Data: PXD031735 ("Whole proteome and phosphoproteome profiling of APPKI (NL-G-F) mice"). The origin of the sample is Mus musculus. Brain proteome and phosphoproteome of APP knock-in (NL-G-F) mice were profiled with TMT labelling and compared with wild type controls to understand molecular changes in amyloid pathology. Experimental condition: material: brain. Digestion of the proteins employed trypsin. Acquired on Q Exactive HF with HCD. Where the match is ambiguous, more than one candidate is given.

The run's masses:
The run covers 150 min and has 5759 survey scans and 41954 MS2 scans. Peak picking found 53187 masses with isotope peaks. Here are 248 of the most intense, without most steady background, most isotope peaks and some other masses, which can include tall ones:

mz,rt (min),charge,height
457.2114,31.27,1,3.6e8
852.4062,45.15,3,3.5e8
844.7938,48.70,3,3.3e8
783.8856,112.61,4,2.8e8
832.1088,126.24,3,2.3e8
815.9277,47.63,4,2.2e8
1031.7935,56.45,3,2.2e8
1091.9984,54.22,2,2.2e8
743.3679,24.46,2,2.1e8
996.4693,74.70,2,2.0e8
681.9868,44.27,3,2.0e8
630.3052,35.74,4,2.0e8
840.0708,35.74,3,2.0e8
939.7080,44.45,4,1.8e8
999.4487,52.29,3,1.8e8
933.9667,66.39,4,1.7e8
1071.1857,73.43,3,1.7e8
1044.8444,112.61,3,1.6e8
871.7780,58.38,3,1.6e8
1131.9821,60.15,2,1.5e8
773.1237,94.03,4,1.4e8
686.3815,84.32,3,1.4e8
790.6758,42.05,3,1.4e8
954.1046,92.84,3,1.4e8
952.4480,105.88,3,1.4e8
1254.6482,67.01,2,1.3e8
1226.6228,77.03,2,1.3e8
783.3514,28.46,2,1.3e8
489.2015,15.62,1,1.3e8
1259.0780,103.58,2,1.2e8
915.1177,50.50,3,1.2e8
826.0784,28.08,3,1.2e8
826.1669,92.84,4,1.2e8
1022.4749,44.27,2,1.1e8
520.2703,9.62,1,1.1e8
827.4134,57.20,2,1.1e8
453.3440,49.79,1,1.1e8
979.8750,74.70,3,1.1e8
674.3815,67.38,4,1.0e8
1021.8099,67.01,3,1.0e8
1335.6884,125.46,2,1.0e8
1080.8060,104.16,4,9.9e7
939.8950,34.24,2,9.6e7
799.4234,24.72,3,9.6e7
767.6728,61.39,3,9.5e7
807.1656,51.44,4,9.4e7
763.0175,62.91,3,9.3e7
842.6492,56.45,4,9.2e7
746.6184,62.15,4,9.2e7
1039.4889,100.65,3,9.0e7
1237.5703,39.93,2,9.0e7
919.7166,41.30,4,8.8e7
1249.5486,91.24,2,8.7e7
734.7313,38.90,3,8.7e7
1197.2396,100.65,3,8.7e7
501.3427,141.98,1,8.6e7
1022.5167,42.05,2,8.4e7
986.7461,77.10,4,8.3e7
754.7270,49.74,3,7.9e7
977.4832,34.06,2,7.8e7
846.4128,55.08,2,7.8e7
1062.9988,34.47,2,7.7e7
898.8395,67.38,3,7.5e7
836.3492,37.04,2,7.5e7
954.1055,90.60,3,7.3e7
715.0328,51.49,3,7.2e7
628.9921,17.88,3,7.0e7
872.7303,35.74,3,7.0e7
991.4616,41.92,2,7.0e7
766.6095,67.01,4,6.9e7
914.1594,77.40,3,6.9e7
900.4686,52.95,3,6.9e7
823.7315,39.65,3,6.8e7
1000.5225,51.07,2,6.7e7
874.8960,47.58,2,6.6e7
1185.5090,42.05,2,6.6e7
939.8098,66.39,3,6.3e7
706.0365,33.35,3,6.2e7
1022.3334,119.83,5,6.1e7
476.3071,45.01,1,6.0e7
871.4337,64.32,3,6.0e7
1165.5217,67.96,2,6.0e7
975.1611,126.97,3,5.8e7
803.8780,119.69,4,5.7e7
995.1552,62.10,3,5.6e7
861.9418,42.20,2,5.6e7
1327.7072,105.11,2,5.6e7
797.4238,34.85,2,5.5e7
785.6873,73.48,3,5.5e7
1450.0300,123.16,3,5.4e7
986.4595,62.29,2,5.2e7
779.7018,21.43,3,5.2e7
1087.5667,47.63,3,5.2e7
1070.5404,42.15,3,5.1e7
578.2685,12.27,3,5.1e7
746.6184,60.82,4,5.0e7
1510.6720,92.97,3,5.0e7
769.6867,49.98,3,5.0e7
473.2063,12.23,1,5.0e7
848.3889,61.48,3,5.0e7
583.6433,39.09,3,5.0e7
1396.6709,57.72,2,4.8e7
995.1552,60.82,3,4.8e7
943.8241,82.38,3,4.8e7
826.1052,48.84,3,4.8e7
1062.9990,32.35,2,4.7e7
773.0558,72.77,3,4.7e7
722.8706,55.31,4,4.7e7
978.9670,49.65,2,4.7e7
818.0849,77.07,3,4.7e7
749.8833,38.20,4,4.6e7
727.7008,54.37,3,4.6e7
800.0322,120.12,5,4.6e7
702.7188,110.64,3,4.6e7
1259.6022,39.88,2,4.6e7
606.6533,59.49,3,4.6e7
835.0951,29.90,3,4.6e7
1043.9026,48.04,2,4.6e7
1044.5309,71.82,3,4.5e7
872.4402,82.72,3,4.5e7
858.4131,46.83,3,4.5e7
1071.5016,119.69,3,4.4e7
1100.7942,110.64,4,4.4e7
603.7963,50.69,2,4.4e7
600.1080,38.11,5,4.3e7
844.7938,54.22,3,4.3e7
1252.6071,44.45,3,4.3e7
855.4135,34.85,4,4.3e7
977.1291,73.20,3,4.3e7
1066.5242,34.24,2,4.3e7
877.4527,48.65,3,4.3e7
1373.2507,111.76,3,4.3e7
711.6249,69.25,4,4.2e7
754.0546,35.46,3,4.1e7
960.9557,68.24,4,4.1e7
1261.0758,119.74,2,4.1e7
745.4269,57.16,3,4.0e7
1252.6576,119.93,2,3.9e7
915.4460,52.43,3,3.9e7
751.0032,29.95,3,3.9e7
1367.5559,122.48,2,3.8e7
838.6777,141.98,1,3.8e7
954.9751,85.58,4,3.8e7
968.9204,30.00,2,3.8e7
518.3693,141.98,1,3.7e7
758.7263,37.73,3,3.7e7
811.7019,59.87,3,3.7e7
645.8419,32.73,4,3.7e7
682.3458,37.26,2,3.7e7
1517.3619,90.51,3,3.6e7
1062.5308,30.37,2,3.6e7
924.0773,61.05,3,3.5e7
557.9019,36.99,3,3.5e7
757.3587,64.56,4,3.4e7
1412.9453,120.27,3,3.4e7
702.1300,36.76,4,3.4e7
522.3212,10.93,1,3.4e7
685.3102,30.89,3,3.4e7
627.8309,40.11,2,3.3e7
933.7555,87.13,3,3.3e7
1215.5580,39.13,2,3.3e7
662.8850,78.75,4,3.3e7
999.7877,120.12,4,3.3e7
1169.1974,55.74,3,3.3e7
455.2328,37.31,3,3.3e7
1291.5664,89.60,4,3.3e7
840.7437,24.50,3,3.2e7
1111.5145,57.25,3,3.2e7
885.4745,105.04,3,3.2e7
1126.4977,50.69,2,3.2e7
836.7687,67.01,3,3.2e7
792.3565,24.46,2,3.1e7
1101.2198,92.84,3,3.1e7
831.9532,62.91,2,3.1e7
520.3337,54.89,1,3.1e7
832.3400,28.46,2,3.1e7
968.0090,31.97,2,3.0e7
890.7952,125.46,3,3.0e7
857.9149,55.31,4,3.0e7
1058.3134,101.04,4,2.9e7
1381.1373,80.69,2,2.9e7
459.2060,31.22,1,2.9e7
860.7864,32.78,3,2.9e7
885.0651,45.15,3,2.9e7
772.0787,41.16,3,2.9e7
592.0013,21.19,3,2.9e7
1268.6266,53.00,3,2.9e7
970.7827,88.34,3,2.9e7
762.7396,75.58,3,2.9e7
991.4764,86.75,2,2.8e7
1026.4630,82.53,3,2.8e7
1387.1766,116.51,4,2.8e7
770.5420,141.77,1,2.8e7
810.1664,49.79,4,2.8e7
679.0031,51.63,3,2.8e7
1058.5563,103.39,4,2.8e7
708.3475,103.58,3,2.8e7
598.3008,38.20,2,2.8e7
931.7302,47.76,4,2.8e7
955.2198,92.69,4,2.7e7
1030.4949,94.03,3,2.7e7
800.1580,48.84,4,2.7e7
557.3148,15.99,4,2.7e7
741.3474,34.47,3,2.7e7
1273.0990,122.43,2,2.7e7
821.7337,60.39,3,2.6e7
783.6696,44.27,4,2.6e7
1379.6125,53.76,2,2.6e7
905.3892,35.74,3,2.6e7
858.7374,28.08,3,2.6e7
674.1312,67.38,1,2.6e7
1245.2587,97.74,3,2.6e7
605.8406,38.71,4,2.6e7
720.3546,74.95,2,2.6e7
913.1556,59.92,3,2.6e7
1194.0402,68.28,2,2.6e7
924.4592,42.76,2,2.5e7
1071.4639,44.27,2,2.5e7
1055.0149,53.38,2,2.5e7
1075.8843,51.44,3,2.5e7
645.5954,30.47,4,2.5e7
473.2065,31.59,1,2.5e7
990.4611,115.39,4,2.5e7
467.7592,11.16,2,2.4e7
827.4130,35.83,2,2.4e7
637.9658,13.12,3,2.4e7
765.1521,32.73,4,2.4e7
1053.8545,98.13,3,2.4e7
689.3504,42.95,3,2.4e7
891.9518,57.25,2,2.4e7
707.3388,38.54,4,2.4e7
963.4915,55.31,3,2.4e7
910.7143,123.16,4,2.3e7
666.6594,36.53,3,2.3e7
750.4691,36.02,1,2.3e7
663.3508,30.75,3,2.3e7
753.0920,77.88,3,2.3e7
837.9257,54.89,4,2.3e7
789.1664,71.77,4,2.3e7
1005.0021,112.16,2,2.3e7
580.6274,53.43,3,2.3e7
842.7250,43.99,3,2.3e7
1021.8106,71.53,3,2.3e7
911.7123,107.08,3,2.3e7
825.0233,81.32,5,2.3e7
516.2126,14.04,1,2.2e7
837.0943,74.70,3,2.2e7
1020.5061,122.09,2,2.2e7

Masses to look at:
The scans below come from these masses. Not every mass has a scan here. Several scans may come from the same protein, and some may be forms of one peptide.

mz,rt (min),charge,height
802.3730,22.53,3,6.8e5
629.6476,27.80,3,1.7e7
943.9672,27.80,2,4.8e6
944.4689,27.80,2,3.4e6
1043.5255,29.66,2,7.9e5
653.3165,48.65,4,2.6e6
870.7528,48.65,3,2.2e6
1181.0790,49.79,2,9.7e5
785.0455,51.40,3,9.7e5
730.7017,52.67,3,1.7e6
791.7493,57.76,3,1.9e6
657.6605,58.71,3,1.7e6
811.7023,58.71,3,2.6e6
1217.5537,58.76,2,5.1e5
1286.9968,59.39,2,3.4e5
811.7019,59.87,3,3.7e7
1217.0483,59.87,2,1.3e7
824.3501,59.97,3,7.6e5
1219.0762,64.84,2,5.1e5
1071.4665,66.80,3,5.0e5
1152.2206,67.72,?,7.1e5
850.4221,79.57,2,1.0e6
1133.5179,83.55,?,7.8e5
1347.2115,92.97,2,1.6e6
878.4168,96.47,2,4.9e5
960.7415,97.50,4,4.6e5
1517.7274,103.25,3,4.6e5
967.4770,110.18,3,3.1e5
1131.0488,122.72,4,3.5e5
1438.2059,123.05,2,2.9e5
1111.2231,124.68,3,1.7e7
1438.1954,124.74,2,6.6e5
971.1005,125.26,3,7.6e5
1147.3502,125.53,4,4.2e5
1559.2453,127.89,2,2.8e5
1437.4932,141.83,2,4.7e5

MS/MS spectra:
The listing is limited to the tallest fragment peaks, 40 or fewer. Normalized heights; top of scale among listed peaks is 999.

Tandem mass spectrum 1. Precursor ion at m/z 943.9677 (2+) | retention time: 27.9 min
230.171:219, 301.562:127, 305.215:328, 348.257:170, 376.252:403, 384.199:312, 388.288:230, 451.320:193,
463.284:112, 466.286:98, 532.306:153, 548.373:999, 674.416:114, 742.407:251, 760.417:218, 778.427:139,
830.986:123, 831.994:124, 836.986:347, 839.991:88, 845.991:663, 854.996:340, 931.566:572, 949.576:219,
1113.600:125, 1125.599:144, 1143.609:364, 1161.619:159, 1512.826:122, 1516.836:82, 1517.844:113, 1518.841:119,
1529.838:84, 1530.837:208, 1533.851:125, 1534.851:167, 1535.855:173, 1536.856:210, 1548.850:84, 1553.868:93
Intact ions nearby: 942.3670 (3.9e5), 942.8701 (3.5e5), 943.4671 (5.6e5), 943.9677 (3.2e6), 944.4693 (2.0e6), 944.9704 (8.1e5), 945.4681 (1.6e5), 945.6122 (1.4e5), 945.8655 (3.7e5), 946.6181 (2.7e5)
Candidates:
* (+304.21)-ASS(+79.97)LDTRGS(+79.97)PK(+304.21) - 90%
* (+304.21)-ASS(+79.97)LDT(+79.97)RGSPK(+304.21) - 10%
Identified fragments (top candidate): y1 = 451.320, y2 = 548.373, b1 = 376.252, b2 = 463.284, y4-H3PO4 = 674.416, y6-H3PO4 = 931.566, y6-H3PO4^2 = 466.286, b3-H3PO4 = 532.306, b5-H3PO4 = 760.417, a1 = 348.257, cleaved tag = 305.215

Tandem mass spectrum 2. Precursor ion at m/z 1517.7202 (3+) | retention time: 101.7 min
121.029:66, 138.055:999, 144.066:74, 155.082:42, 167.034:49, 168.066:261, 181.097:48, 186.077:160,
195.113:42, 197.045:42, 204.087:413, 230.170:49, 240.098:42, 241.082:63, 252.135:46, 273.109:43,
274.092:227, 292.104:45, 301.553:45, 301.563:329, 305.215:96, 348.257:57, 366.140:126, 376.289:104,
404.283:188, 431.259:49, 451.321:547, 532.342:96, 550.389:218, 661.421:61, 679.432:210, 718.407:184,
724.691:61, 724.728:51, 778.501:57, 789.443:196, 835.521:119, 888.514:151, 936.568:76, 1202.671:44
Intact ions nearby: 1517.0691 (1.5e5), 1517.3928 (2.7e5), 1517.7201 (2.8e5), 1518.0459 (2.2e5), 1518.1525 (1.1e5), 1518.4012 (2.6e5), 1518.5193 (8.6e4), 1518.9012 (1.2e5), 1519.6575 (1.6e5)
Candidates: not identified

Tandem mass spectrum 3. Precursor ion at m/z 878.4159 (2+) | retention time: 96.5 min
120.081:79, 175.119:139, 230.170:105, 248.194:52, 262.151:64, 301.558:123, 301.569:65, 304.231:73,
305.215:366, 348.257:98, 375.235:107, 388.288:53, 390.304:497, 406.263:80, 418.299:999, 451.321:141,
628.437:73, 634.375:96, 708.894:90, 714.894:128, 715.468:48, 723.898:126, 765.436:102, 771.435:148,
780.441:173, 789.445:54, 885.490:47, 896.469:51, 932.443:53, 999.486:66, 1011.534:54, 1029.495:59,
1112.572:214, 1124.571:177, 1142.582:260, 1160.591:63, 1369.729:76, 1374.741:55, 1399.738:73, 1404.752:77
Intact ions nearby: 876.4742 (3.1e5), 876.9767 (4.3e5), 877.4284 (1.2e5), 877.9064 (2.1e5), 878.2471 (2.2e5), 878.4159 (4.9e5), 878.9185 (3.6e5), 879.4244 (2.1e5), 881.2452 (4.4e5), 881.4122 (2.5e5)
Candidates:
* (+304.21)-LPISS(+79.97)GSTSS(+79.97)SRI - 15%
* (+304.21)-LPISS(+79.97)GS(+79.97)TSSSRI - 10%
* (+304.21)-LPISS(+79.97)GSTS(+79.97)SSRI - 10%
* (+304.21)-LPISSGS(+79.97)TSS(+79.97)SRI - 10%
Identified fragments (top candidate): y3 = 375.235, b1 = 418.299, b3 = 628.437, b4 = 715.468, a1 = 390.304, cleaved tag = 305.215

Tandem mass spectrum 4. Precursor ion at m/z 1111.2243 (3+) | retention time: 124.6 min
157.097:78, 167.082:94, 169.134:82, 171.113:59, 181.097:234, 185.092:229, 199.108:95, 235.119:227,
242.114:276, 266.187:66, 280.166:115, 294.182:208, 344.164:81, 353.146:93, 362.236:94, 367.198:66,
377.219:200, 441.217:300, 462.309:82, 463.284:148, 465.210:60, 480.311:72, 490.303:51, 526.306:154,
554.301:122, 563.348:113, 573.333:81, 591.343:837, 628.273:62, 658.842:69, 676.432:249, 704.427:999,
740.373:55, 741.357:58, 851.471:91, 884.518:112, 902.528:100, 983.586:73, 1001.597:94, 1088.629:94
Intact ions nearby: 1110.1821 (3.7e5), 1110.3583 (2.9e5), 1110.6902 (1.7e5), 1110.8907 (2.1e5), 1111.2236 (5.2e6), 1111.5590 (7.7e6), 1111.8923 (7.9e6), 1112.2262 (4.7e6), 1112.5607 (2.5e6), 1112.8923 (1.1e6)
Candidates:
* (+304.21)-GTQLPTVSPSPPVM(+15.99)IPTVPHTEYIEGS(+79.97)P - 70%
* (+304.21)-GTQLPTVSPS(+79.97)PPVM(+15.99)IPTVPHTEYIEGSP - 10%
Identified fragments (top candidate): b1 = 362.236, b2 = 463.284, b3 = 591.343, b4 = 704.427, b6 = 902.528, b7 = 1001.597, b8 = 1088.629, y2-H3PO4 = 185.092, y3-H3PO4 = 242.114, b3-H2O = 573.333, b6-H2O = 884.518, b7-H2O = 983.586, a3 = 563.348, a4 = 676.432, internal-PT-CO = 171.113, internal-PT-H2O = 181.097, internal-PT = 199.108, internal-PH = 235.119, internal-PPV = 294.182, internal-PVM(+15.99) = 344.164, internal-PPVM(+15.99) = 441.217, internal-PHTE = 465.210, internal-PPVM(+15.99)I = 554.301, internal-PHTEY = 628.273, internal-PHTEYI = 741.357

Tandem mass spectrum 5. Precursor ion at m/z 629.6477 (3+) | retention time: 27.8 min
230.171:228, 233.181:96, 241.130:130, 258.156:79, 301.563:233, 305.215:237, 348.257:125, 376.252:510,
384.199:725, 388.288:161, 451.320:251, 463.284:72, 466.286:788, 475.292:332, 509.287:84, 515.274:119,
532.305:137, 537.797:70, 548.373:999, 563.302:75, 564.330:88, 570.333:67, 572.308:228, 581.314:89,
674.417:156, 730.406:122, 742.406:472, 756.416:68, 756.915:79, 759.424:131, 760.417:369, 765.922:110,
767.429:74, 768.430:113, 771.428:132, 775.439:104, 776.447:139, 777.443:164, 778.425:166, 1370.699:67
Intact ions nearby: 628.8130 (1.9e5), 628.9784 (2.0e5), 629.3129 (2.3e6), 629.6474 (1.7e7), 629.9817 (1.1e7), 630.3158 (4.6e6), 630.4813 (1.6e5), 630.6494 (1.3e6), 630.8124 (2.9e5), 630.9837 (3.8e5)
The same neutral mass as scan 1, at another charge and at about the same time. Shared peaks include that scan's b1, b2, y1 and y2.
Candidates:
* (+304.21)-ASS(+79.97)LDTRGS(+79.97)PK(+304.21) - 98%
Identified fragments: y1 = 451.320, y2 = 548.373, y6^2 = 515.274, b1 = 376.252, b2 = 463.284, y4-H3PO4 = 674.417, y6-H3PO4^2 = 466.286, b3-H3PO4 = 532.305, b5-H3PO4 = 760.417, b7-H3PO4^2 = 509.287, b8-H3PO4^2 = 537.797, a1 = 348.257, internal-TR = 258.156, cleaved tag = 305.215

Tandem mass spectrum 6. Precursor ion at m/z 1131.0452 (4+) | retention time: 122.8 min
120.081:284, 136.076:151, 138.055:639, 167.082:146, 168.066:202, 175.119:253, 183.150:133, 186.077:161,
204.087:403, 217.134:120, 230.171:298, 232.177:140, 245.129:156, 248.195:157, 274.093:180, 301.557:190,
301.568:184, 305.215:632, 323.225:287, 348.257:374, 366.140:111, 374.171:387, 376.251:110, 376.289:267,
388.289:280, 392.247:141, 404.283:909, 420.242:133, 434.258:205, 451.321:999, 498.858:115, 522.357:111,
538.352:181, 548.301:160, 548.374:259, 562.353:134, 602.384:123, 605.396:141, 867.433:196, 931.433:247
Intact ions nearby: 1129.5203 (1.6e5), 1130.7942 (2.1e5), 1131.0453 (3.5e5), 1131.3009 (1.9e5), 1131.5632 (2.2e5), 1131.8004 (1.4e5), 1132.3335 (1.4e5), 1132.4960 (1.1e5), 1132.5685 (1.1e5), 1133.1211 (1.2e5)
Candidates: unknown

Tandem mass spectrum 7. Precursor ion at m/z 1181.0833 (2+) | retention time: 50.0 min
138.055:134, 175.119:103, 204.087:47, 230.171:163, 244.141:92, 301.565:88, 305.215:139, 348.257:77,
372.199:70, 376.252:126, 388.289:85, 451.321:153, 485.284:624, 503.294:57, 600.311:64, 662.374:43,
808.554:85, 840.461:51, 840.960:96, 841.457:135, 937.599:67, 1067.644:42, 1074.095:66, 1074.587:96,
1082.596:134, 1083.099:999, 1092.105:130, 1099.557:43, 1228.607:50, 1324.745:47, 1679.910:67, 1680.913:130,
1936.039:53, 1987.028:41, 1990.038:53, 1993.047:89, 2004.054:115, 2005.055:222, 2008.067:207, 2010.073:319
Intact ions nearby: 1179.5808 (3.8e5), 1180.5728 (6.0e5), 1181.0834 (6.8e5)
Candidates: none found

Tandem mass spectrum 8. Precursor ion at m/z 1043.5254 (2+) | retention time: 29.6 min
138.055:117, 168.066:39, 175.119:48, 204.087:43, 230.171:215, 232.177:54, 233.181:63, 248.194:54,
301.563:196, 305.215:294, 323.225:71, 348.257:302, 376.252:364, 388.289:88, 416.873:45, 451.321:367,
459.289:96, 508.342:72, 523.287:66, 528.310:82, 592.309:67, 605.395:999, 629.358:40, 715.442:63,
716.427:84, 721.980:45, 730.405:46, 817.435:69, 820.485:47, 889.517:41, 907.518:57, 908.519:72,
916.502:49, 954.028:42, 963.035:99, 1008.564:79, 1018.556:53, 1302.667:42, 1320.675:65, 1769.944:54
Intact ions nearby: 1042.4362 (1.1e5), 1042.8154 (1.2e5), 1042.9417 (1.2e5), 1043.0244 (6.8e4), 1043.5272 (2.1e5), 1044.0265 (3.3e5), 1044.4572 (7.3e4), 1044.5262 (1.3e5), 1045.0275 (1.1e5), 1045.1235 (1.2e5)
Candidates:
* (+304.21)-AM(+15.99)S(+79.97)TTSVTSSQPGK(+304.21) - 70%
* (+304.21)-AM(+15.99)ST(+79.97)TSVTSSQPGK(+304.21) - 15%
* (+304.21)-AM(+15.99)STT(+79.97)SVTSSQPGK(+304.21) - 10%
* (+304.21)-AM(+15.99)STTS(+79.97)VTSSQPGK(+304.21) - 5%
Identified fragments (top candidate): y1 = 451.321, y2 = 508.342, y3 = 605.395, y5 = 820.485, y6 = 907.518, y7 = 1008.564, b1 = 376.252, b2 = 523.287, y4-H2O = 715.442, y4-NH3 = 716.427, b2-CH4SO = 459.289, b3-H3PO4 = 592.309, a1 = 348.257, cleaved tag = 305.215

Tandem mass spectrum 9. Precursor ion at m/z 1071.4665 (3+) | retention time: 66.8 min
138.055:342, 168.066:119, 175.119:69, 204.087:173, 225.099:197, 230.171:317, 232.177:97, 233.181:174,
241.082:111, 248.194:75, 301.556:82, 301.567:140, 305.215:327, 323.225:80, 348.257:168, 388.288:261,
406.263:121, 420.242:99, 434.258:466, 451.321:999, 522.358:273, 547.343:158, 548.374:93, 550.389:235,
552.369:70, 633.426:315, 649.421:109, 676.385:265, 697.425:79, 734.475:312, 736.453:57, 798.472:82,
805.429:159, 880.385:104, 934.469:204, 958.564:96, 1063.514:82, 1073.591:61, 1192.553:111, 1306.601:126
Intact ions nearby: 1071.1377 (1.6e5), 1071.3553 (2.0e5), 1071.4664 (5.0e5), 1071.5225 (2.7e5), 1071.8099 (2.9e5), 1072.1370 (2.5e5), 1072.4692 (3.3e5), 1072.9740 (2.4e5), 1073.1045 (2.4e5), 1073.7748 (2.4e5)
Candidates:
* (+304.21)-ELEEEEENSDEDELDS(+79.97)HTM(+15.99)VK(+304.21) at M+1 - 40%
* (+304.21)-ELEEEEEN(+0.98)SDEDELDS(+79.97)HTM(+15.99)VK(+304.21) - 35%
* (+304.21)-ELEEEEENS(+79.97)DEDELDSHTM(+15.99)VK(+304.21) at M+1 - 15%
Identified fragments (top candidate): y1 = 451.321, y2 = 550.389, y3 = 697.425, y4 = 798.472, b1 = 434.258, b2 = 547.343, b3 = 676.385, b4 = 805.429, b5 = 934.469, b6 = 1063.514, b7 = 1192.553, b8 = 1306.601, y3-CH4SO = 633.426, y4-CH4SO = 734.475, a1 = 406.263, cleaved tag = 305.215

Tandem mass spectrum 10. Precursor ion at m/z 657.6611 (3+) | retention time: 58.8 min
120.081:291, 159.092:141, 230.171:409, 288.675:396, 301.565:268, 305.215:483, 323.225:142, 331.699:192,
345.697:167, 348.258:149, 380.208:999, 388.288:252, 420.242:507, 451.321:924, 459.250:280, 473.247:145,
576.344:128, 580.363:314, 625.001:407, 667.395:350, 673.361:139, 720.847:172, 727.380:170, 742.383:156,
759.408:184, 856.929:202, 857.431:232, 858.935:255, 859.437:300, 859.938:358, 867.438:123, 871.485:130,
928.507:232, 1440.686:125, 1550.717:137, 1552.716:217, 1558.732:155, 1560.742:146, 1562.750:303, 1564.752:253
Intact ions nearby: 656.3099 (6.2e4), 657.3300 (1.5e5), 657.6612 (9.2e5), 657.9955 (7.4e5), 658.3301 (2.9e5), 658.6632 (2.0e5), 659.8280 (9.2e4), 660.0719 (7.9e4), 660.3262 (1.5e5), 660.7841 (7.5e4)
Candidates:
* (+304.21)-DRNS(+79.97)WGGFSEK(+304.21) - 99%
Identified fragments: y1 = 451.321, y2 = 580.363, y3 = 667.395, y5 = 871.485, y6 = 928.507, b1 = 420.242, b2 = 576.344, b2^2 = 288.675, b3^2 = 345.697, y10-H3PO4^2 = 727.380, b3-NH3 = 673.361, b4-H3PO4 = 759.408, b4-H3PO4^2 = 380.208, b5-H3PO4^2 = 473.247, prec-H3PO4^3 = 625.001, imm(F) = 120.081, imm(W) = 159.092, cleaved tag = 305.215

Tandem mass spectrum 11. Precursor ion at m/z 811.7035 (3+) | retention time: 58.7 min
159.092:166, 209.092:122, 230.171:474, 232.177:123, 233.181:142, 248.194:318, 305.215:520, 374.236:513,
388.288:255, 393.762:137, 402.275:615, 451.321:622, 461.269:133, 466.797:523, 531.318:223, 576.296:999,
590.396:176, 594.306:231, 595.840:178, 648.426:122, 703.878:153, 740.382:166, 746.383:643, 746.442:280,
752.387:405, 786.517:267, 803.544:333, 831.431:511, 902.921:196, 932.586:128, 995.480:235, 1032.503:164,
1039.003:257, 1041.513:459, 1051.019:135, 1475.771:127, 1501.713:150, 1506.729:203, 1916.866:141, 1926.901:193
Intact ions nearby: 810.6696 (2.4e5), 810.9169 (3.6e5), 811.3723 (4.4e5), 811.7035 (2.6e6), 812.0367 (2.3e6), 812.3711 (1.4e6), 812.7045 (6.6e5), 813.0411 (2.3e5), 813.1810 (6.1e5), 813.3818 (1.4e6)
Candidates:
* (+304.21)-S(+79.97)SDWS(+79.97)SEEEEPVRK(+304.21) - 85%
* (+304.21)-SS(+79.97)DWS(+79.97)SEEEEPVRK(+304.21) - 5%
Identified fragments (top candidate): y1 = 451.321, y4 = 803.544, y4^2 = 402.275, y5 = 932.586, y5^2 = 466.797, y6^2 = 531.318, y7^2 = 595.840, y9^2 = 703.878, y2-NH3 = 590.396, y4-NH3 = 786.517, y4-NH3^2 = 393.762, y10-H3PO4 = 1475.771, y11-H3PO4^2 = 831.431, b2-H3PO4 = 461.269, b3-H3PO4 = 576.296, imm(W) = 159.092, cleaved tag = 305.215

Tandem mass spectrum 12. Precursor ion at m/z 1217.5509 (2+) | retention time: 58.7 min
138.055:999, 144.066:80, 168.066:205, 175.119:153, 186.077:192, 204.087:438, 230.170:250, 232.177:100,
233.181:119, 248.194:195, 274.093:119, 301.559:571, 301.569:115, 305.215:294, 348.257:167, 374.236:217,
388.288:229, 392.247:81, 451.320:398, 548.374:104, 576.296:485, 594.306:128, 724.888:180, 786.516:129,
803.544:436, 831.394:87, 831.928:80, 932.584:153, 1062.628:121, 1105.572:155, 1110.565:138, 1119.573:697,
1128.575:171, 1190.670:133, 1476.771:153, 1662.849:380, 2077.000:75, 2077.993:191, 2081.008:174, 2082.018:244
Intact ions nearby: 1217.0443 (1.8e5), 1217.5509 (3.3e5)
Candidates:
* (+304.21)-SSDWS(+79.97)S(+79.97)EEEEPVRK(+304.21) at M+1 - 50%
* (+304.21)-SS(+79.97)DWS(+79.97)SEEEEPVRK(+304.21) at M+1 - 20%
* (+304.21)-SS(+79.97)DWSS(+79.97)EEEEPVRK(+304.21) at M+1 - 15%
Identified fragments (top candidate): y1 = 451.320, y4 = 803.544, y5 = 932.584, y7 = 1190.670, b1 = 392.247, b3 = 594.306, y4-NH3 = 786.516, b3-H2O = 576.296, cleaved tag = 305.215

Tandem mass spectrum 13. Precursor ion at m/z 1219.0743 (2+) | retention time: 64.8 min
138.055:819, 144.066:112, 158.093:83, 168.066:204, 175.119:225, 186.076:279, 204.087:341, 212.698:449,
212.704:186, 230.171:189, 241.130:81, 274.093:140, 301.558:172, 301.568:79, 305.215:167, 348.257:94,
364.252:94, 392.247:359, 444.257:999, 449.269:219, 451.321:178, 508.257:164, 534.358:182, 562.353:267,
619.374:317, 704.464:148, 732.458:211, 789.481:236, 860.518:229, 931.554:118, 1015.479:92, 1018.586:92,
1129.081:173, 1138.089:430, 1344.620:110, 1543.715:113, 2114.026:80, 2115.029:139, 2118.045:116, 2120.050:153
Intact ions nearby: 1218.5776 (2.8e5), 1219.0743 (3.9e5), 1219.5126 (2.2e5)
Candidates:
* (+304.21)-SGLGLGAASAS(+79.97)TSGSGPADSVM(+15.99)R at M+1 - 35%
* (+304.21)-SGLGLGAASASTSGS(+79.97)GPADSVM(+15.99)R at M+1 - 20%
* (+304.21)-SGLGLGAASASTS(+79.97)GSGPADSVM(+15.99)R at M+1 - 20%
* (+304.21)-SGLGLGAASAST(+79.97)SGSGPADSVM(+15.99)R at M+1 - 20%
Identified fragments (top candidate): y1 = 175.119, y4 = 508.257, b1 = 392.247, b2 = 449.269, b3 = 562.353, b4 = 619.374, b5 = 732.458, b6 = 789.481, b7 = 860.518, b8 = 931.554, b9 = 1018.586, y1-NH3 = 158.093, y4-CH4SO = 444.257, y11-CH4SO = 1015.479, a1 = 364.252, a3 = 534.358, a5 = 704.464, cleaved tag = 305.215

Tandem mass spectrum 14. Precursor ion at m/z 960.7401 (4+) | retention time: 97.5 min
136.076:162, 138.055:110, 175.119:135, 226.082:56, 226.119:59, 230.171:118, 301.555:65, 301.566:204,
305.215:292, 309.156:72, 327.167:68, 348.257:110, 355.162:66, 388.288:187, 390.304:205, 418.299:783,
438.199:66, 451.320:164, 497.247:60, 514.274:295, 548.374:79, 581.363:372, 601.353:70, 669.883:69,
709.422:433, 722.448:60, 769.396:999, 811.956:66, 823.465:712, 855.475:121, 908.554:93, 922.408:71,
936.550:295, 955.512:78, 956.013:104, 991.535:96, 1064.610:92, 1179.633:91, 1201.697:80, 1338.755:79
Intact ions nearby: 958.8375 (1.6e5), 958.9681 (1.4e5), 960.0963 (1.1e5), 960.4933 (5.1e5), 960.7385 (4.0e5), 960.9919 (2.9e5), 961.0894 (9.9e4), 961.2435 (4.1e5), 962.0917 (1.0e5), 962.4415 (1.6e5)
Candidates:
* (+304.21)-IYQNIQDGS(+79.97)LDLDAAESGVQHK(+304.21)PSAPQGGR - 90%
* (+304.21)-IYQNIQDGS(+79.97)LDLNAAESGVQHK(+304.21)PSAPQGGR at M+1 - 5%
Identified fragments (top candidate): y1 = 175.119, y5 = 514.274, y8 = 769.396, y9 = 1201.697, y9^2 = 601.353, y10 = 1338.755, y10^2 = 669.883, y13^2 = 811.956, y14^2 = 855.475, y16^2 = 955.512, b1 = 418.299, b2 = 581.363, b3 = 709.422, b4 = 823.465, b5 = 936.550, b6 = 1064.610, b7 = 1179.633, y5-NH3 = 497.247, a1 = 390.304, a5 = 908.554, internal-PQ = 226.119, imm(Y) = 136.076, cleaved tag = 305.215, y16^2+i = 956.013

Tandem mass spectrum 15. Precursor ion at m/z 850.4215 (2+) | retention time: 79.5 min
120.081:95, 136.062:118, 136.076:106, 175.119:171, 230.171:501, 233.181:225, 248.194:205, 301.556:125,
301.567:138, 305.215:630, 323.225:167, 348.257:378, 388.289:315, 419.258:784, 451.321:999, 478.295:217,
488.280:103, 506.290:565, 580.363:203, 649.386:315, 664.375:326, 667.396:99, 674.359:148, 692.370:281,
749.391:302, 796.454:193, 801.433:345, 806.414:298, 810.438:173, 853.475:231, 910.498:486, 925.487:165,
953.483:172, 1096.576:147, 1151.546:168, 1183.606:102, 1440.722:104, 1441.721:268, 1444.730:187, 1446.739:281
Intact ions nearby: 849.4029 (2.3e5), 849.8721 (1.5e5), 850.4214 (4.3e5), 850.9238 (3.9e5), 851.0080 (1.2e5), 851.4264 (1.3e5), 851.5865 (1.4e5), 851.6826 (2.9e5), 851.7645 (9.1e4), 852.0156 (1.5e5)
Candidates:
* (+304.21)-NSWGGFS(+79.97)EK(+304.21) - 99%
Identified fragments: y1 = 451.321, y2 = 580.363, b1 = 419.258, b2 = 506.290, b3 = 692.370, b4 = 749.391, b5 = 806.414, b6 = 953.483, y3-H3PO4 = 649.386, y4-H3PO4 = 796.454, y5-H3PO4 = 853.475, y6-H3PO4 = 910.498, y7-H3PO4 = 1096.576, y8-H3PO4 = 1183.606, b2-H2O = 488.280, b3-H2O = 674.359, b8-H3PO4 = 1151.546, a2 = 478.295, a3 = 664.375, a6 = 925.487, prec-H3PO4^2 = 801.433, imm(F) = 120.081, cleaved tag = 305.215

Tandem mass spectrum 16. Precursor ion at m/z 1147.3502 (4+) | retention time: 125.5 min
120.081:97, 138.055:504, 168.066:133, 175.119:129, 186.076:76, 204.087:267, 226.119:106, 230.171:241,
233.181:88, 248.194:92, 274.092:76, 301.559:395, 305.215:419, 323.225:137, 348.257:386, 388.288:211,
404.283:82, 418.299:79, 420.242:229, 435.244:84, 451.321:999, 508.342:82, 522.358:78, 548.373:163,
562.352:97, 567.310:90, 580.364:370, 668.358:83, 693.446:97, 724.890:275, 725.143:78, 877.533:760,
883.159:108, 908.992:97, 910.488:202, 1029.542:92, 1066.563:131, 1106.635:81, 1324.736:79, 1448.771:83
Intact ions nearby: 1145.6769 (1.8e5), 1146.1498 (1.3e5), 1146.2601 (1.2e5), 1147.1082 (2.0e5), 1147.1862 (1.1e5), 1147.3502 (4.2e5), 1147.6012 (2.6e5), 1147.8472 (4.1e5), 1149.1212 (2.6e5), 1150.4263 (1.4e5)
Candidates:
* (+304.21)-DFTLEPLRGDLPSALSDK(+304.21)T(+79.97)PS(+79.97)LTQQTQPSLEK(+304.21) at M+1 - 35%
* (+304.21)-DFTLEPLRGDLPSALSDK(+304.21)T(+79.97)PSLT(+79.97)QQTQPSLEK(+304.21) at M+1 - 25%
* (+304.21)-DFTLEPLRGDLPSALSDK(+304.21)TPS(+79.97)LT(+79.97)QQTQPSLEK(+304.21) at M+1 - 10%
Identified fragments (top candidate): y1 = 451.321, y2 = 580.364, y3 = 693.446, y5 = 877.533, y7 = 1106.635, b1 = 420.242, b2 = 567.310, b3 = 668.358, b5 = 910.488, b10 = 1448.771, b10^2 = 724.890, b14^2 = 908.992, b17^2 = 1066.563, y2-H2O = 562.352, internal-QP = 226.119, imm(F) = 120.081, cleaved tag = 305.215

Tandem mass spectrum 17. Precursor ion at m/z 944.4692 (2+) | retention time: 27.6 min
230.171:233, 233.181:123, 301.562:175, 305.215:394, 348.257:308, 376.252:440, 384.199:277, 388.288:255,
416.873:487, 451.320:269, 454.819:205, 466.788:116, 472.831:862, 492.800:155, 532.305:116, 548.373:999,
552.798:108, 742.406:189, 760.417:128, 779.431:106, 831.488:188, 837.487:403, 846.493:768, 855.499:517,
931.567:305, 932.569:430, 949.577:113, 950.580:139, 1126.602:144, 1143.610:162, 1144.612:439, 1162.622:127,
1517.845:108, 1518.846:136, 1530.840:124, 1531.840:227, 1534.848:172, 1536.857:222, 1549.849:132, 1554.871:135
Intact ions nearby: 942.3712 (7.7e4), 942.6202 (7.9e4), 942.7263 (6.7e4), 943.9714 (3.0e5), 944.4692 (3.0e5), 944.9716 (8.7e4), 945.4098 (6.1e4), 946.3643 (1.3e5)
Candidates:
* (+304.21)-ASS(+79.97)LDTRGS(+79.97)PK(+304.21) at M+1 - 25%
* (+304.21)-AS(+79.97)SLDTRGS(+79.97)PK(+304.21) at M+1 - 10%
* (+304.21)-ASS(+79.97)LDT(+79.97)RGSPK(+304.21) at M+1 - 10%
Identified fragments (top candidate): y1 = 451.320, y2 = 548.373, b1 = 376.252, y6-H3PO4 = 931.567, b3-H3PO4 = 532.305, b5-H3PO4 = 760.417, a1 = 348.257, cleaved tag = 305.215, y6-H3PO4+i = 932.569

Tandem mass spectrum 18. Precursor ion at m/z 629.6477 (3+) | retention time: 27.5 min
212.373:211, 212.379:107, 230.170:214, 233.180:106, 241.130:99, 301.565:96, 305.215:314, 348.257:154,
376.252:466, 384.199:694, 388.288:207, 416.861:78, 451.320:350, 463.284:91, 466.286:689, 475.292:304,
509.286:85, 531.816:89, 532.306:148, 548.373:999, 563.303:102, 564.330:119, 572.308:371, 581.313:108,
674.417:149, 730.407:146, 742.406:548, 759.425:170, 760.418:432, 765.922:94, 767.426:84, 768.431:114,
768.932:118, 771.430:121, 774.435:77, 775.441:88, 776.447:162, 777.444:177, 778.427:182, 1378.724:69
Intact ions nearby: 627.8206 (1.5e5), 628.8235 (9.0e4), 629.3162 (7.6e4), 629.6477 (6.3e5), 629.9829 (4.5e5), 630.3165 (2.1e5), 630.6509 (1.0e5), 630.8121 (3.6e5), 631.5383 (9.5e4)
Same precursor as scan 5 and at about the same time. Recurring here: that scan's b1, b2, y1 and y2.
Candidates:
* (+304.21)-ASS(+79.97)LDTRGS(+79.97)PK(+304.21) - 95%
Identified fragments: y1 = 451.320, y2 = 548.373, b1 = 376.252, b2 = 463.284, y4-H3PO4 = 674.417, y6-H3PO4^2 = 466.286, b3-H3PO4 = 532.306, b5-H3PO4 = 760.418, b7-H3PO4^2 = 509.286, a1 = 348.257, cleaved tag = 305.215

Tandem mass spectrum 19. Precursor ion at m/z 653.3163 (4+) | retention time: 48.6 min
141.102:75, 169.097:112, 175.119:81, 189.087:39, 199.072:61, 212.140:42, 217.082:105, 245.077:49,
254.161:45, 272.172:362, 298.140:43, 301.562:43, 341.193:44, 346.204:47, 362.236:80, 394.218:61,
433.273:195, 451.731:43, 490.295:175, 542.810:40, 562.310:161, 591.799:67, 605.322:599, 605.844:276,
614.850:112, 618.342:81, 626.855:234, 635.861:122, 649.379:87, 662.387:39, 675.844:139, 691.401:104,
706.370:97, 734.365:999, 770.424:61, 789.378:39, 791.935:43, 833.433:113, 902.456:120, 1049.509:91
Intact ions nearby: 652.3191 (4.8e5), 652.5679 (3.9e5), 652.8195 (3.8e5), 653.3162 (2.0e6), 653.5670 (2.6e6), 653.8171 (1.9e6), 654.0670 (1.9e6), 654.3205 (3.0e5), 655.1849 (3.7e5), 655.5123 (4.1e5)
Candidates:
* (+304.21)-GAGDEVSELPAPARS(+79.97)PPRS(+79.97)PR - 98%
Identified fragments: y1 = 175.119, y2 = 272.172, y4^2 = 298.140, y6 = 789.378, b1 = 362.236, b2 = 433.273, b3 = 490.295, b4 = 605.322, b5 = 734.365, b6 = 833.433, b8 = 1049.509, y2-H2O = 254.161, y3-H3PO4 = 341.193, y6-H3PO4 = 691.401, y6-H3PO4^2 = 346.204, y10-H3PO4^2 = 591.799, y12-H3PO4^2 = 675.844, b7-H2O = 902.456, a5 = 706.370, internal-PA-CO = 141.102, internal-PA = 169.097, internal-SE-CO = 189.087, internal-SE-H2O = 199.072, internal-SE = 217.082, internal-DE = 245.077

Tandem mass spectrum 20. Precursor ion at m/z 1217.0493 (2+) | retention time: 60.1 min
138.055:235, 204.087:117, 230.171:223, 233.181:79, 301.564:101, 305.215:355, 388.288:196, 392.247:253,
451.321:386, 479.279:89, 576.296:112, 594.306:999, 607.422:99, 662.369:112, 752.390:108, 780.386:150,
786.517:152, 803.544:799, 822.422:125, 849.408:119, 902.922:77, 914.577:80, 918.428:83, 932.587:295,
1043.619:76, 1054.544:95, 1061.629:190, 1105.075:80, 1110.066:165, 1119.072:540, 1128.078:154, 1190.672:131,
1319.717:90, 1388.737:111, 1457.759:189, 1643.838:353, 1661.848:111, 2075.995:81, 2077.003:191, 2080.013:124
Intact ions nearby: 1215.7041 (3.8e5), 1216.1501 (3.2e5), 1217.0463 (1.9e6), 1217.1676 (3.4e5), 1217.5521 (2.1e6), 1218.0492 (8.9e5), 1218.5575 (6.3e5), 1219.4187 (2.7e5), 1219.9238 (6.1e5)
The same neutral mass as scan 11, in a different charge state. A modification may sit on another residue here, which would move the fragments between the two sites. Recurring here: that scan's y1, y4 and y5.
Candidates:
* (+304.21)-SSDWS(+79.97)S(+79.97)EEEEPVRK(+304.21) - 99%
Identified fragments: y1 = 451.321, y2 = 607.422, y4 = 803.544, y5 = 932.587, y6 = 1061.629, y7 = 1190.672, y8 = 1319.717, b1 = 392.247, b2 = 479.279, b3 = 594.306, b4 = 780.386, y4-NH3 = 786.517, y5-H2O = 914.577, y6-H2O = 1043.619, y9-H3PO4 = 1388.737, b3-H2O = 576.296, b5-H3PO4 = 849.408, a4 = 752.390, cleaved tag = 305.215

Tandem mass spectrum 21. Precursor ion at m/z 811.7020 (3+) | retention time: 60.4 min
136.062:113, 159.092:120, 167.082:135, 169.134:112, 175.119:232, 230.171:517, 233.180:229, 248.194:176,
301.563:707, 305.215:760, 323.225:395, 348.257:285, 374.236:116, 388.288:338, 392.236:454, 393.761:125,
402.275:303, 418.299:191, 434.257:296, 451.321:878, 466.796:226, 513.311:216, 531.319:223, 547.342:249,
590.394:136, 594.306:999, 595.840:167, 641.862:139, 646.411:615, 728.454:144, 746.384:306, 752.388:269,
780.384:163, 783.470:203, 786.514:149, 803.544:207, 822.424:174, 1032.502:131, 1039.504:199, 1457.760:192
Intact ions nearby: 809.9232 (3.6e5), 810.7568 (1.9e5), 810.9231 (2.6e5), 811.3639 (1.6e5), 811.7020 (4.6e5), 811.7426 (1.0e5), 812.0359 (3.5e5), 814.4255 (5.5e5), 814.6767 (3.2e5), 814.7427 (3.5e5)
The same neutral mass as scan 20, at another charge and at about the same time. The peaks in common include scan 20's b3, b4, y1 and y4.
Candidates:
* (+304.21)-SSDWS(+79.97)S(+79.97)EEEEPVRK(+304.21) - 99%
Identified fragments: y1 = 451.321, y4 = 803.544, y4^2 = 402.275, y5^2 = 466.796, y6^2 = 531.319, y7^2 = 595.840, b3 = 594.306, b4 = 780.384, y2-NH3 = 590.394, y4-NH3 = 786.514, y4-NH3^2 = 393.761, a4 = 752.388, imm(W) = 159.092, cleaved tag = 305.215

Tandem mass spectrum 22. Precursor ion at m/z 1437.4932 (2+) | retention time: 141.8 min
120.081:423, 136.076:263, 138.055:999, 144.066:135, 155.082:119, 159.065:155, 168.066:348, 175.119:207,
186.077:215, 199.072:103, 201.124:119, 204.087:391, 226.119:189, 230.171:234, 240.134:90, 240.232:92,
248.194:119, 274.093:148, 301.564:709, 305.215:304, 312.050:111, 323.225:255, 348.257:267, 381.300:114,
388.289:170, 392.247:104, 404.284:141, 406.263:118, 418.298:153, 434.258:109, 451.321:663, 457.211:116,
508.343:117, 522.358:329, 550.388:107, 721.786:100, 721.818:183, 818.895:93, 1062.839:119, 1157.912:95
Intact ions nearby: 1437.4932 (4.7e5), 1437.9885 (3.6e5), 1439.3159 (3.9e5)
Candidates: unknown

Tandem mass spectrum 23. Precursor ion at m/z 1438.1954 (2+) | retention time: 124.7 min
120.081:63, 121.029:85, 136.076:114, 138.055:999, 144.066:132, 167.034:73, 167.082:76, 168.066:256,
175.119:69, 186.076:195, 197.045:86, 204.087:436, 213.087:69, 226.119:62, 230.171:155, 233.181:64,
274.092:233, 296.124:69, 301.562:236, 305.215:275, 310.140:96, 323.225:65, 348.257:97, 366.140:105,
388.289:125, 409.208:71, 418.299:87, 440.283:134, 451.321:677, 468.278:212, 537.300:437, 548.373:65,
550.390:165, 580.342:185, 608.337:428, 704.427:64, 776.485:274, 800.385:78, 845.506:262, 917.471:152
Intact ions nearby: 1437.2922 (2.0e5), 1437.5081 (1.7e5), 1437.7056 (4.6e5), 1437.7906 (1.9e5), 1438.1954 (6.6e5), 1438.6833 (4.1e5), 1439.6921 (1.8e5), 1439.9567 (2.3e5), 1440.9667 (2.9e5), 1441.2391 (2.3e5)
Candidates:
* (+304.21)-YS(+79.97)APPDVYLDEIPSS(+79.97)PEVK(+304.21) at M+1 - 65%
* (+304.21)-YS(+79.97)APPDVYLDEIPS(+79.97)SPEVK(+304.21) at M+1 - 5%
Identified fragments (top candidate): y1 = 451.321, y2 = 550.390, y4 = 776.485, b1 = 468.278, y5-H3PO4 = 845.506, b2-H3PO4 = 537.300, b3-H3PO4 = 608.337, b6-H3PO4 = 917.471, a1 = 440.283, internal-PPD = 310.140, internal-PPDV = 409.208, imm(Y) = 136.076, cleaved tag = 305.215

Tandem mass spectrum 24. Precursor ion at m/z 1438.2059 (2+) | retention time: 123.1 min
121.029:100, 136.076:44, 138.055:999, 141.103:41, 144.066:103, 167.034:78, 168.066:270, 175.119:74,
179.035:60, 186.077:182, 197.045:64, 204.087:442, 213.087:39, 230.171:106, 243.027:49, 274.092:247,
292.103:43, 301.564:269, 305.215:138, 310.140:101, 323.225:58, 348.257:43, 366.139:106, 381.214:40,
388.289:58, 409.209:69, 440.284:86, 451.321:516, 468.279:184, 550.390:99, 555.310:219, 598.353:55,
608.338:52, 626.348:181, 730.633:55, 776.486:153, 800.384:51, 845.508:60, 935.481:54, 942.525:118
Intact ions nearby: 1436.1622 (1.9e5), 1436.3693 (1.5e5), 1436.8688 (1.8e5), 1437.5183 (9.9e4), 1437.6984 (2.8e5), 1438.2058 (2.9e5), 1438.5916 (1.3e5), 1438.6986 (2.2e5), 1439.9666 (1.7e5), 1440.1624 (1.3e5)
Candidates:
* (+304.21)-YSAPPDVY(+79.97)LDEIPSS(+79.97)PEVK(+304.21) at M+1 - 45%
* (+304.21)-YSAPPDVYLDEIPS(+79.97)S(+79.97)PEVK(+304.21) at M+1 - 30%
Identified fragments (top candidate): y1 = 451.321, y2 = 550.390, y4 = 776.486, b1 = 468.279, b2 = 555.310, b3 = 626.348, b6 = 935.481, y5-H3PO4 = 845.508, b3-H2O = 608.338, a1 = 440.284, a3 = 598.353, internal-PPD = 310.140, internal-PPDV = 409.209, imm(Y) = 136.076, cleaved tag = 305.215

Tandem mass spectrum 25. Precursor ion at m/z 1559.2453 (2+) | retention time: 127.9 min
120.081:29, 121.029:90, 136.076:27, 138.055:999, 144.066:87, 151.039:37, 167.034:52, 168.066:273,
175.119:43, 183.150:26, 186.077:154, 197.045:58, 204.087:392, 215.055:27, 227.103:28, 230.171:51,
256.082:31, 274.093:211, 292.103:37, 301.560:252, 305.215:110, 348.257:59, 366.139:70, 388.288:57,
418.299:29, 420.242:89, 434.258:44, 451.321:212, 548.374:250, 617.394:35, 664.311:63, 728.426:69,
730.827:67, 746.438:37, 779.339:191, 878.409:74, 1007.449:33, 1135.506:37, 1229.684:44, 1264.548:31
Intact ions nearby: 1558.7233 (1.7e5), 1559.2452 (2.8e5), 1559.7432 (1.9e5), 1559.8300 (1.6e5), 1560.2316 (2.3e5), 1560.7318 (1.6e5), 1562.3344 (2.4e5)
Candidates:
* (+304.21)-DEDDVEQELANLDPTWVES(+79.97)PK(+304.21) - 98%
Identified fragments: y1 = 451.321, y2 = 548.374, b1 = 420.242, b3 = 664.311, b4 = 779.339, b5 = 878.409, b6 = 1007.449, b7 = 1135.506, b8 = 1264.548, y3-H3PO4 = 617.394, y4-H3PO4 = 746.438, y8-H3PO4 = 1229.684, cleaved tag = 305.215

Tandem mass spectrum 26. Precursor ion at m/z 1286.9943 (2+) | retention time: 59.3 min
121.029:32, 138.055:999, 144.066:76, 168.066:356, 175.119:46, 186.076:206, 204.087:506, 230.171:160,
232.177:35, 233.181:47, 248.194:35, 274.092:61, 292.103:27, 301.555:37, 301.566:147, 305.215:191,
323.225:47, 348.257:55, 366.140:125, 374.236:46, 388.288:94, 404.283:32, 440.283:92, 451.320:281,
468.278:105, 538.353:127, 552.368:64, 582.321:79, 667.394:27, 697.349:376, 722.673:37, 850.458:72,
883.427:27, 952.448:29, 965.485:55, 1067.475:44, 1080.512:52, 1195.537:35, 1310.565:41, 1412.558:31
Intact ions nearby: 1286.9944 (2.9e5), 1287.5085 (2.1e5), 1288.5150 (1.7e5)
Candidates:
* (+304.21)-YNDWS(+79.97)DDDDDS(+79.97)NESK(+304.21) - 99%
Identified fragments: y1 = 451.320, y2 = 538.353, y3 = 667.394, b1 = 468.278, b2 = 582.321, b3 = 697.349, b4 = 883.427, y5-H3PO4 = 850.458, y6-H3PO4 = 965.485, y7-H3PO4 = 1080.512, y8-H3PO4 = 1195.537, y9-H3PO4 = 1310.565, b5-H3PO4 = 952.448, b6-H3PO4 = 1067.475, b9-H3PO4 = 1412.558, a1 = 440.283, cleaved tag = 305.215

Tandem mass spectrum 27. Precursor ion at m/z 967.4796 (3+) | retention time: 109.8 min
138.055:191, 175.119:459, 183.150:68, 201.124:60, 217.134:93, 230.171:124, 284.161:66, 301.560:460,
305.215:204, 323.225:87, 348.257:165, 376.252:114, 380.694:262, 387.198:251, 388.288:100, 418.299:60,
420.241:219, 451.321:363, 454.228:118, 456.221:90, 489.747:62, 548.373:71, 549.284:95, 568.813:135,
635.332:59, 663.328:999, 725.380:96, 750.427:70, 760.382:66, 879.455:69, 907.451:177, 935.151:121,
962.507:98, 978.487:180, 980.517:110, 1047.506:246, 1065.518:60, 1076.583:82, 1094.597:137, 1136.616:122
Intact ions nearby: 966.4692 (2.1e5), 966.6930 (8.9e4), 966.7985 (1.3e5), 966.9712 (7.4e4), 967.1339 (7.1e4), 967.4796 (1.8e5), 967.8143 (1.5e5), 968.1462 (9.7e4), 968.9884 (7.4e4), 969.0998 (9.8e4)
Candidates:
* (+304.21)-DENPFASLTATSQPIATAARS(+79.97)PDR - 85%
Identified fragments: y1 = 175.119, y3 = 387.198, b1 = 420.241, b2 = 549.284, b3 = 663.328, b4 = 760.382, b5 = 907.451, b6 = 978.487, b7 = 1065.518, y4-H3PO4 = 456.221, y11-H3PO4 = 1136.616, y11-H3PO4^2 = 568.813, b7-H2O = 1047.506, a3 = 635.332, a5 = 879.455, internal-SL = 201.124, cleaved tag = 305.215

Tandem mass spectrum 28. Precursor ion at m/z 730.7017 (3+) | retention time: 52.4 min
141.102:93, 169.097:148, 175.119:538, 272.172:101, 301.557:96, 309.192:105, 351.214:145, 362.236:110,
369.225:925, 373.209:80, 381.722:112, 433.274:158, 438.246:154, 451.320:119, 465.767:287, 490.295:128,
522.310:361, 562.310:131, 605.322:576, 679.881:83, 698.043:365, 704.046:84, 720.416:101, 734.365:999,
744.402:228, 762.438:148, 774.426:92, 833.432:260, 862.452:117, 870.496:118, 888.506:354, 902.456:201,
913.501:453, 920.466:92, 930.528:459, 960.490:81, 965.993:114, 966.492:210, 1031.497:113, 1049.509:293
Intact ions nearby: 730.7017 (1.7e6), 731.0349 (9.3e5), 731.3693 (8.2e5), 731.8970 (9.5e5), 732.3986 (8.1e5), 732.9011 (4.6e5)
Compared with scan 19, this peptide measures about 420.15 Da lighter. Recurring here: that scan's b2, b3, b4, b5, b6, b8, y1 and y2. Shifted by that mass: that scan's y6 to 369.225 (y3 here).
Candidates:
* (+304.21)-GAGDEVSELPAPARS(+79.97)PPR - 99%
Identified fragments: y1 = 175.119, y2 = 272.172, y3 = 369.225, b1 = 362.236, b2 = 433.274, b3 = 490.295, b4 = 605.322, b5 = 734.365, b6 = 833.432, b7 = 920.466, b8 = 1049.509, y3-H2O = 351.214, y4-H3PO4 = 438.246, y7-H3PO4 = 762.438, y7-H3PO4^2 = 381.722, y9-H3PO4 = 930.528, y9-H3PO4^2 = 465.767, y10-H3PO4^2 = 522.310, y13-H3PO4^2 = 679.881, y14-H3PO4^2 = 744.402, b7-H2O = 902.456, b8-H2O = 1031.497, b15-H3PO4^2 = 862.452, prec-H3PO4^3 = 698.043, internal-PA-CO = 141.102, internal-PA = 169.097

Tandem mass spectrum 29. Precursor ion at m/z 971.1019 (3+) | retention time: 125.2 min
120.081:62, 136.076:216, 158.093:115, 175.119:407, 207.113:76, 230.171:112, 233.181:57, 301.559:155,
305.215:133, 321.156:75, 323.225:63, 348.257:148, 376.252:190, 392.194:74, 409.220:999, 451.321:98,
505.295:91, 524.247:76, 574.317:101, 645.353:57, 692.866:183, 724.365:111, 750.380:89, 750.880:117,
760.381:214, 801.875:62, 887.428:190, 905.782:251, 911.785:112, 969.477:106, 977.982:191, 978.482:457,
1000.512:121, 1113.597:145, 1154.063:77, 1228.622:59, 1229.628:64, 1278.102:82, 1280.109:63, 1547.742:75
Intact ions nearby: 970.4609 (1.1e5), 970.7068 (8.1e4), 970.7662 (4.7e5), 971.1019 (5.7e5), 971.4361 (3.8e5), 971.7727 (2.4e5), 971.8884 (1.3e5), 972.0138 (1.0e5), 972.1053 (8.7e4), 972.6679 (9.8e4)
Candidates:
* (+304.21)-AES(+79.97)ADS(+79.97)LGSEDRDLLYSIDAYR at M+1 - 50%
* (+304.21)-AES(+79.97)ADSLGS(+79.97)EDRDLLYSIDAYR at M+1 - 45%
Identified fragments (top candidate): y1 = 175.119, y3 = 409.220, y4 = 524.247, y6 = 724.365, y7 = 887.428, y8 = 1000.512, y9 = 1113.597, y10 = 1228.622, y11^2 = 692.866, y12^2 = 750.380, b1 = 376.252, b2 = 505.295, y1-NH3 = 158.093, y2-NH3 = 321.156, y3-NH3 = 392.194, y17-H3PO4^2 = 977.982, b3-H3PO4 = 574.317, b4-H3PO4 = 645.353, b5-H3PO4 = 760.381, a1 = 348.257, imm(Y) = 136.076, cleaved tag = 305.215, y12^2+i = 750.880, y17-H3PO4^2+i = 978.482, y10+i = 1229.628

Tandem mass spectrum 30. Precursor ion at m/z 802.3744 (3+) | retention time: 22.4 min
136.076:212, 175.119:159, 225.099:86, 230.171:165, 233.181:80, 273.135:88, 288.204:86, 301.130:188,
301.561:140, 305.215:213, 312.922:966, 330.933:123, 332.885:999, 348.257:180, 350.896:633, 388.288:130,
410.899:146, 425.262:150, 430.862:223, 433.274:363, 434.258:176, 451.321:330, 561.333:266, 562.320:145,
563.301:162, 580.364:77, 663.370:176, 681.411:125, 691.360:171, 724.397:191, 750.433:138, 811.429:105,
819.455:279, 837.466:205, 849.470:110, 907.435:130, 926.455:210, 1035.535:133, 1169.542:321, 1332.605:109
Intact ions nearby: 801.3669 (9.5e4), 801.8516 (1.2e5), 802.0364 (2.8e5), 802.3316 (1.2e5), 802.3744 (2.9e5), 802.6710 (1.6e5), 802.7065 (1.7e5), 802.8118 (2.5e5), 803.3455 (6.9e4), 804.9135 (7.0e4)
Candidates:
* (+304.21)-QQYSDQDYHSS(+79.97)TEK(+304.21) at M+1 - 85%
* (+304.21)-QQYSDQDYHS(+79.97)STEK(+304.21) at M+1 - 10%
Identified fragments (top candidate): y1 = 451.321, y2 = 580.364, y3 = 681.411, b1 = 433.274, b2 = 561.333, b3 = 724.397, b4 = 811.429, b5 = 926.455, b7 = 1169.542, b8 = 1332.605, y4-H3PO4 = 750.433, y5-H3PO4 = 837.466, imm(Y) = 136.076, cleaved tag = 305.215

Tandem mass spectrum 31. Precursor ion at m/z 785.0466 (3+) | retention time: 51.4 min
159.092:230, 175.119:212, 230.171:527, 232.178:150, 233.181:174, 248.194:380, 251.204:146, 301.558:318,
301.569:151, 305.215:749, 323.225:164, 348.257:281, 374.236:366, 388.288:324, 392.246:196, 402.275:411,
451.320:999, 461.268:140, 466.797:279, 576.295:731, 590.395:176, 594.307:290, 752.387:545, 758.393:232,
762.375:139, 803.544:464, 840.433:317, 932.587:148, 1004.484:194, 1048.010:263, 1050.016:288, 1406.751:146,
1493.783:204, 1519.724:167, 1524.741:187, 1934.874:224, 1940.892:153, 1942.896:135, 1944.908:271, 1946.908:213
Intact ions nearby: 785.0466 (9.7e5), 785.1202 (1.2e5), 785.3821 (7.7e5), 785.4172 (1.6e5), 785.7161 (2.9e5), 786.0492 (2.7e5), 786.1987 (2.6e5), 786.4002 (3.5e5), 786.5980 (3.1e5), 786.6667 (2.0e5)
Compared with scan 20, the neutral mass is about 79.97 Da lighter. Recurring here: that scan's b1, y1, y4 and y5.
Candidates:
* (+304.21)-SS(+79.97)DWSSEEEEPVRK(+304.21) - 70%
* (+304.21)-S(+79.97)SDWSSEEEEPVRK(+304.21) - 25%
Identified fragments (top candidate): y1 = 451.320, y4 = 803.544, y4^2 = 402.275, y5 = 932.587, y5^2 = 466.797, y9 = 1406.751, y10 = 1493.783, y11^2 = 840.433, b1 = 392.246, y2-NH3 = 590.395, b2-H3PO4 = 461.268, b3-H3PO4 = 576.295, b4-H3PO4 = 762.375, prec-H3PO4^3 = 752.387, imm(W) = 159.092, cleaved tag = 305.215

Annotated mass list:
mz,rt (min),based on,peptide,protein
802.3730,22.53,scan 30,(+304.21)-QQYSDQDYHSS(+79.97)TEK(+304.21) at M+1 (site uncertain),Tjp2
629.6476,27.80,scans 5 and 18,(+304.21)-ASS(+79.97)LDTRGS(+79.97)PK(+304.21),Cbarp
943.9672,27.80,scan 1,(+304.21)-ASS(+79.97)LDTRGS(+79.97)PK(+304.21) (site uncertain),Cbarp
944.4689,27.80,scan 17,(+304.21)-ASS(+79.97)LDTRGS(+79.97)PK(+304.21) at M+1 (only a guess),"Cbarp, if the peptide is right"
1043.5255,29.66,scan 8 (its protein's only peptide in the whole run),(+304.21)-AM(+15.99)S(+79.97)TTSVTSSQPGK(+304.21) (site uncertain),Dbnl (rests on one peptide)
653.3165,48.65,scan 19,(+304.21)-GAGDEVSELPAPARS(+79.97)PPRS(+79.97)PR,Cbarp
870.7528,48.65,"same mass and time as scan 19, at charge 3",(+304.21)-GAGDEVSELPAPARS(+79.97)PPRS(+79.97)PR,Cbarp
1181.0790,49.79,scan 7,not assigned,-
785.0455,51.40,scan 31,(+304.21)-SS(+79.97)DWSSEEEEPVRK(+304.21) (site uncertain),Atl1
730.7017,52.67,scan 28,(+304.21)-GAGDEVSELPAPARS(+79.97)PPR,Cbarp
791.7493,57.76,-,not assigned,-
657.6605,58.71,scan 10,(+304.21)-DRNS(+79.97)WGGFSEK(+304.21),Atl1
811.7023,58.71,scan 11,(+304.21)-S(+79.97)SDWS(+79.97)SEEEEPVRK(+304.21) (site uncertain),Atl1
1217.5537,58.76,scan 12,(+304.21)-SSDWS(+79.97)S(+79.97)EEEEPVRK(+304.21) at M+1 (site uncertain),Atl1
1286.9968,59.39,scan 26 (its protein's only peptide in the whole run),(+304.21)-YNDWS(+79.97)DDDDDS(+79.97)NESK(+304.21),Armcx3 (rests on one peptide)
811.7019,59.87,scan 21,(+304.21)-SSDWS(+79.97)S(+79.97)EEEEPVRK(+304.21),Atl1
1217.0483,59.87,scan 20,(+304.21)-SSDWS(+79.97)S(+79.97)EEEEPVRK(+304.21),Atl1
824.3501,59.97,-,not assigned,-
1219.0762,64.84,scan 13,(+304.21)-SGLGLGAASAS(+79.97)TSGSGPADSVM(+15.99)R at M+1 (site uncertain),Map6
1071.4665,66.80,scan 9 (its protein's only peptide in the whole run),(+304.21)-ELEEEEENSDEDELDS(+79.97)HTM(+15.99)VK(+304.21) at M+1 (modification uncertain),Stk3 (rests on one peptide)
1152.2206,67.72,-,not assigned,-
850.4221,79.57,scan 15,(+304.21)-NSWGGFS(+79.97)EK(+304.21),Atl1
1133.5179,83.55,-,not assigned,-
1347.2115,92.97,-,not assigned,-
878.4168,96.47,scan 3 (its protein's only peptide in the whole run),(+304.21)-LPISS(+79.97)GSTSS(+79.97)SRI (only a guess),"Adgrg1, if the peptide is right (rests on one peptide)"
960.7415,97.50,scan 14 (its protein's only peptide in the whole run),(+304.21)-IYQNIQDGS(+79.97)LDLDAAESGVQHK(+304.21)PSAPQGGR,Rab14 (rests on one peptide)
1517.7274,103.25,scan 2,not assigned,-
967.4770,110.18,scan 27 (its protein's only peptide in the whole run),(+304.21)-DENPFASLTATSQPIATAARS(+79.97)PDR,Ube4b (rests on one peptide)
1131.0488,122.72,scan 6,not assigned,-
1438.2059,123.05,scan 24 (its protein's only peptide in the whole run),(+304.21)-YSAPPDVY(+79.97)LDEIPSS(+79.97)PEVK(+304.21) at M+1 (only a guess),"Wnk2, if the peptide is right (rests on one peptide)"
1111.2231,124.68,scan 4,(+304.21)-GTQLPTVSPSPPVM(+15.99)IPTVPHTEYIEGS(+79.97)P (site uncertain),Map6
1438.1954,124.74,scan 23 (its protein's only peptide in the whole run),(+304.21)-YS(+79.97)APPDVYLDEIPSS(+79.97)PEVK(+304.21) at M+1 (uncertain),"Wnk2, if the peptide is right (rests on one peptide)"
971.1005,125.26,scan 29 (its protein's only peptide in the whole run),(+304.21)-AES(+79.97)ADS(+79.97)LGSEDRDLLYSIDAYR at M+1 (site uncertain),Anln (rests on one peptide)
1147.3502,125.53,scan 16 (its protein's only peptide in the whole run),(+304.21)-DFTLEPLRGDLPSALSDK(+304.21)T(+79.97)PS(+79.97)LTQQTQPSLEK(+304.21) at M+1 (only a guess),"Wnk2, if the peptide is right (rests on one peptide)"
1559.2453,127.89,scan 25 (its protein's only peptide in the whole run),(+304.21)-DEDDVEQELANLDPTWVES(+79.97)PK(+304.21),Srpk2 (rests on one peptide)
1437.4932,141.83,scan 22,not assigned,-

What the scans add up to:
- Scans 1, 5, 18, 19 and 28: 3 peptides of Voltage-dependent calcium channel beta subunit-associated regulatory protein (Cbarp, Q66L44). These scans cover residues 311-321 and 506-526 of its 698 residues. Scan 17 may belong here too.
- Scans 4 and 13: 2 peptides of Microtubule-associated protein 6 (Map6, Q7TSJ2). These scans cover residues 98-120 and 879-906 of its 906 residues.
- Scans 10, 11, 12, 15, 20, 21 and 31: 3 peptides of Atlastin-1 (Atl1, Q8BH66). These scans cover residues 7-31 of its 558 residues.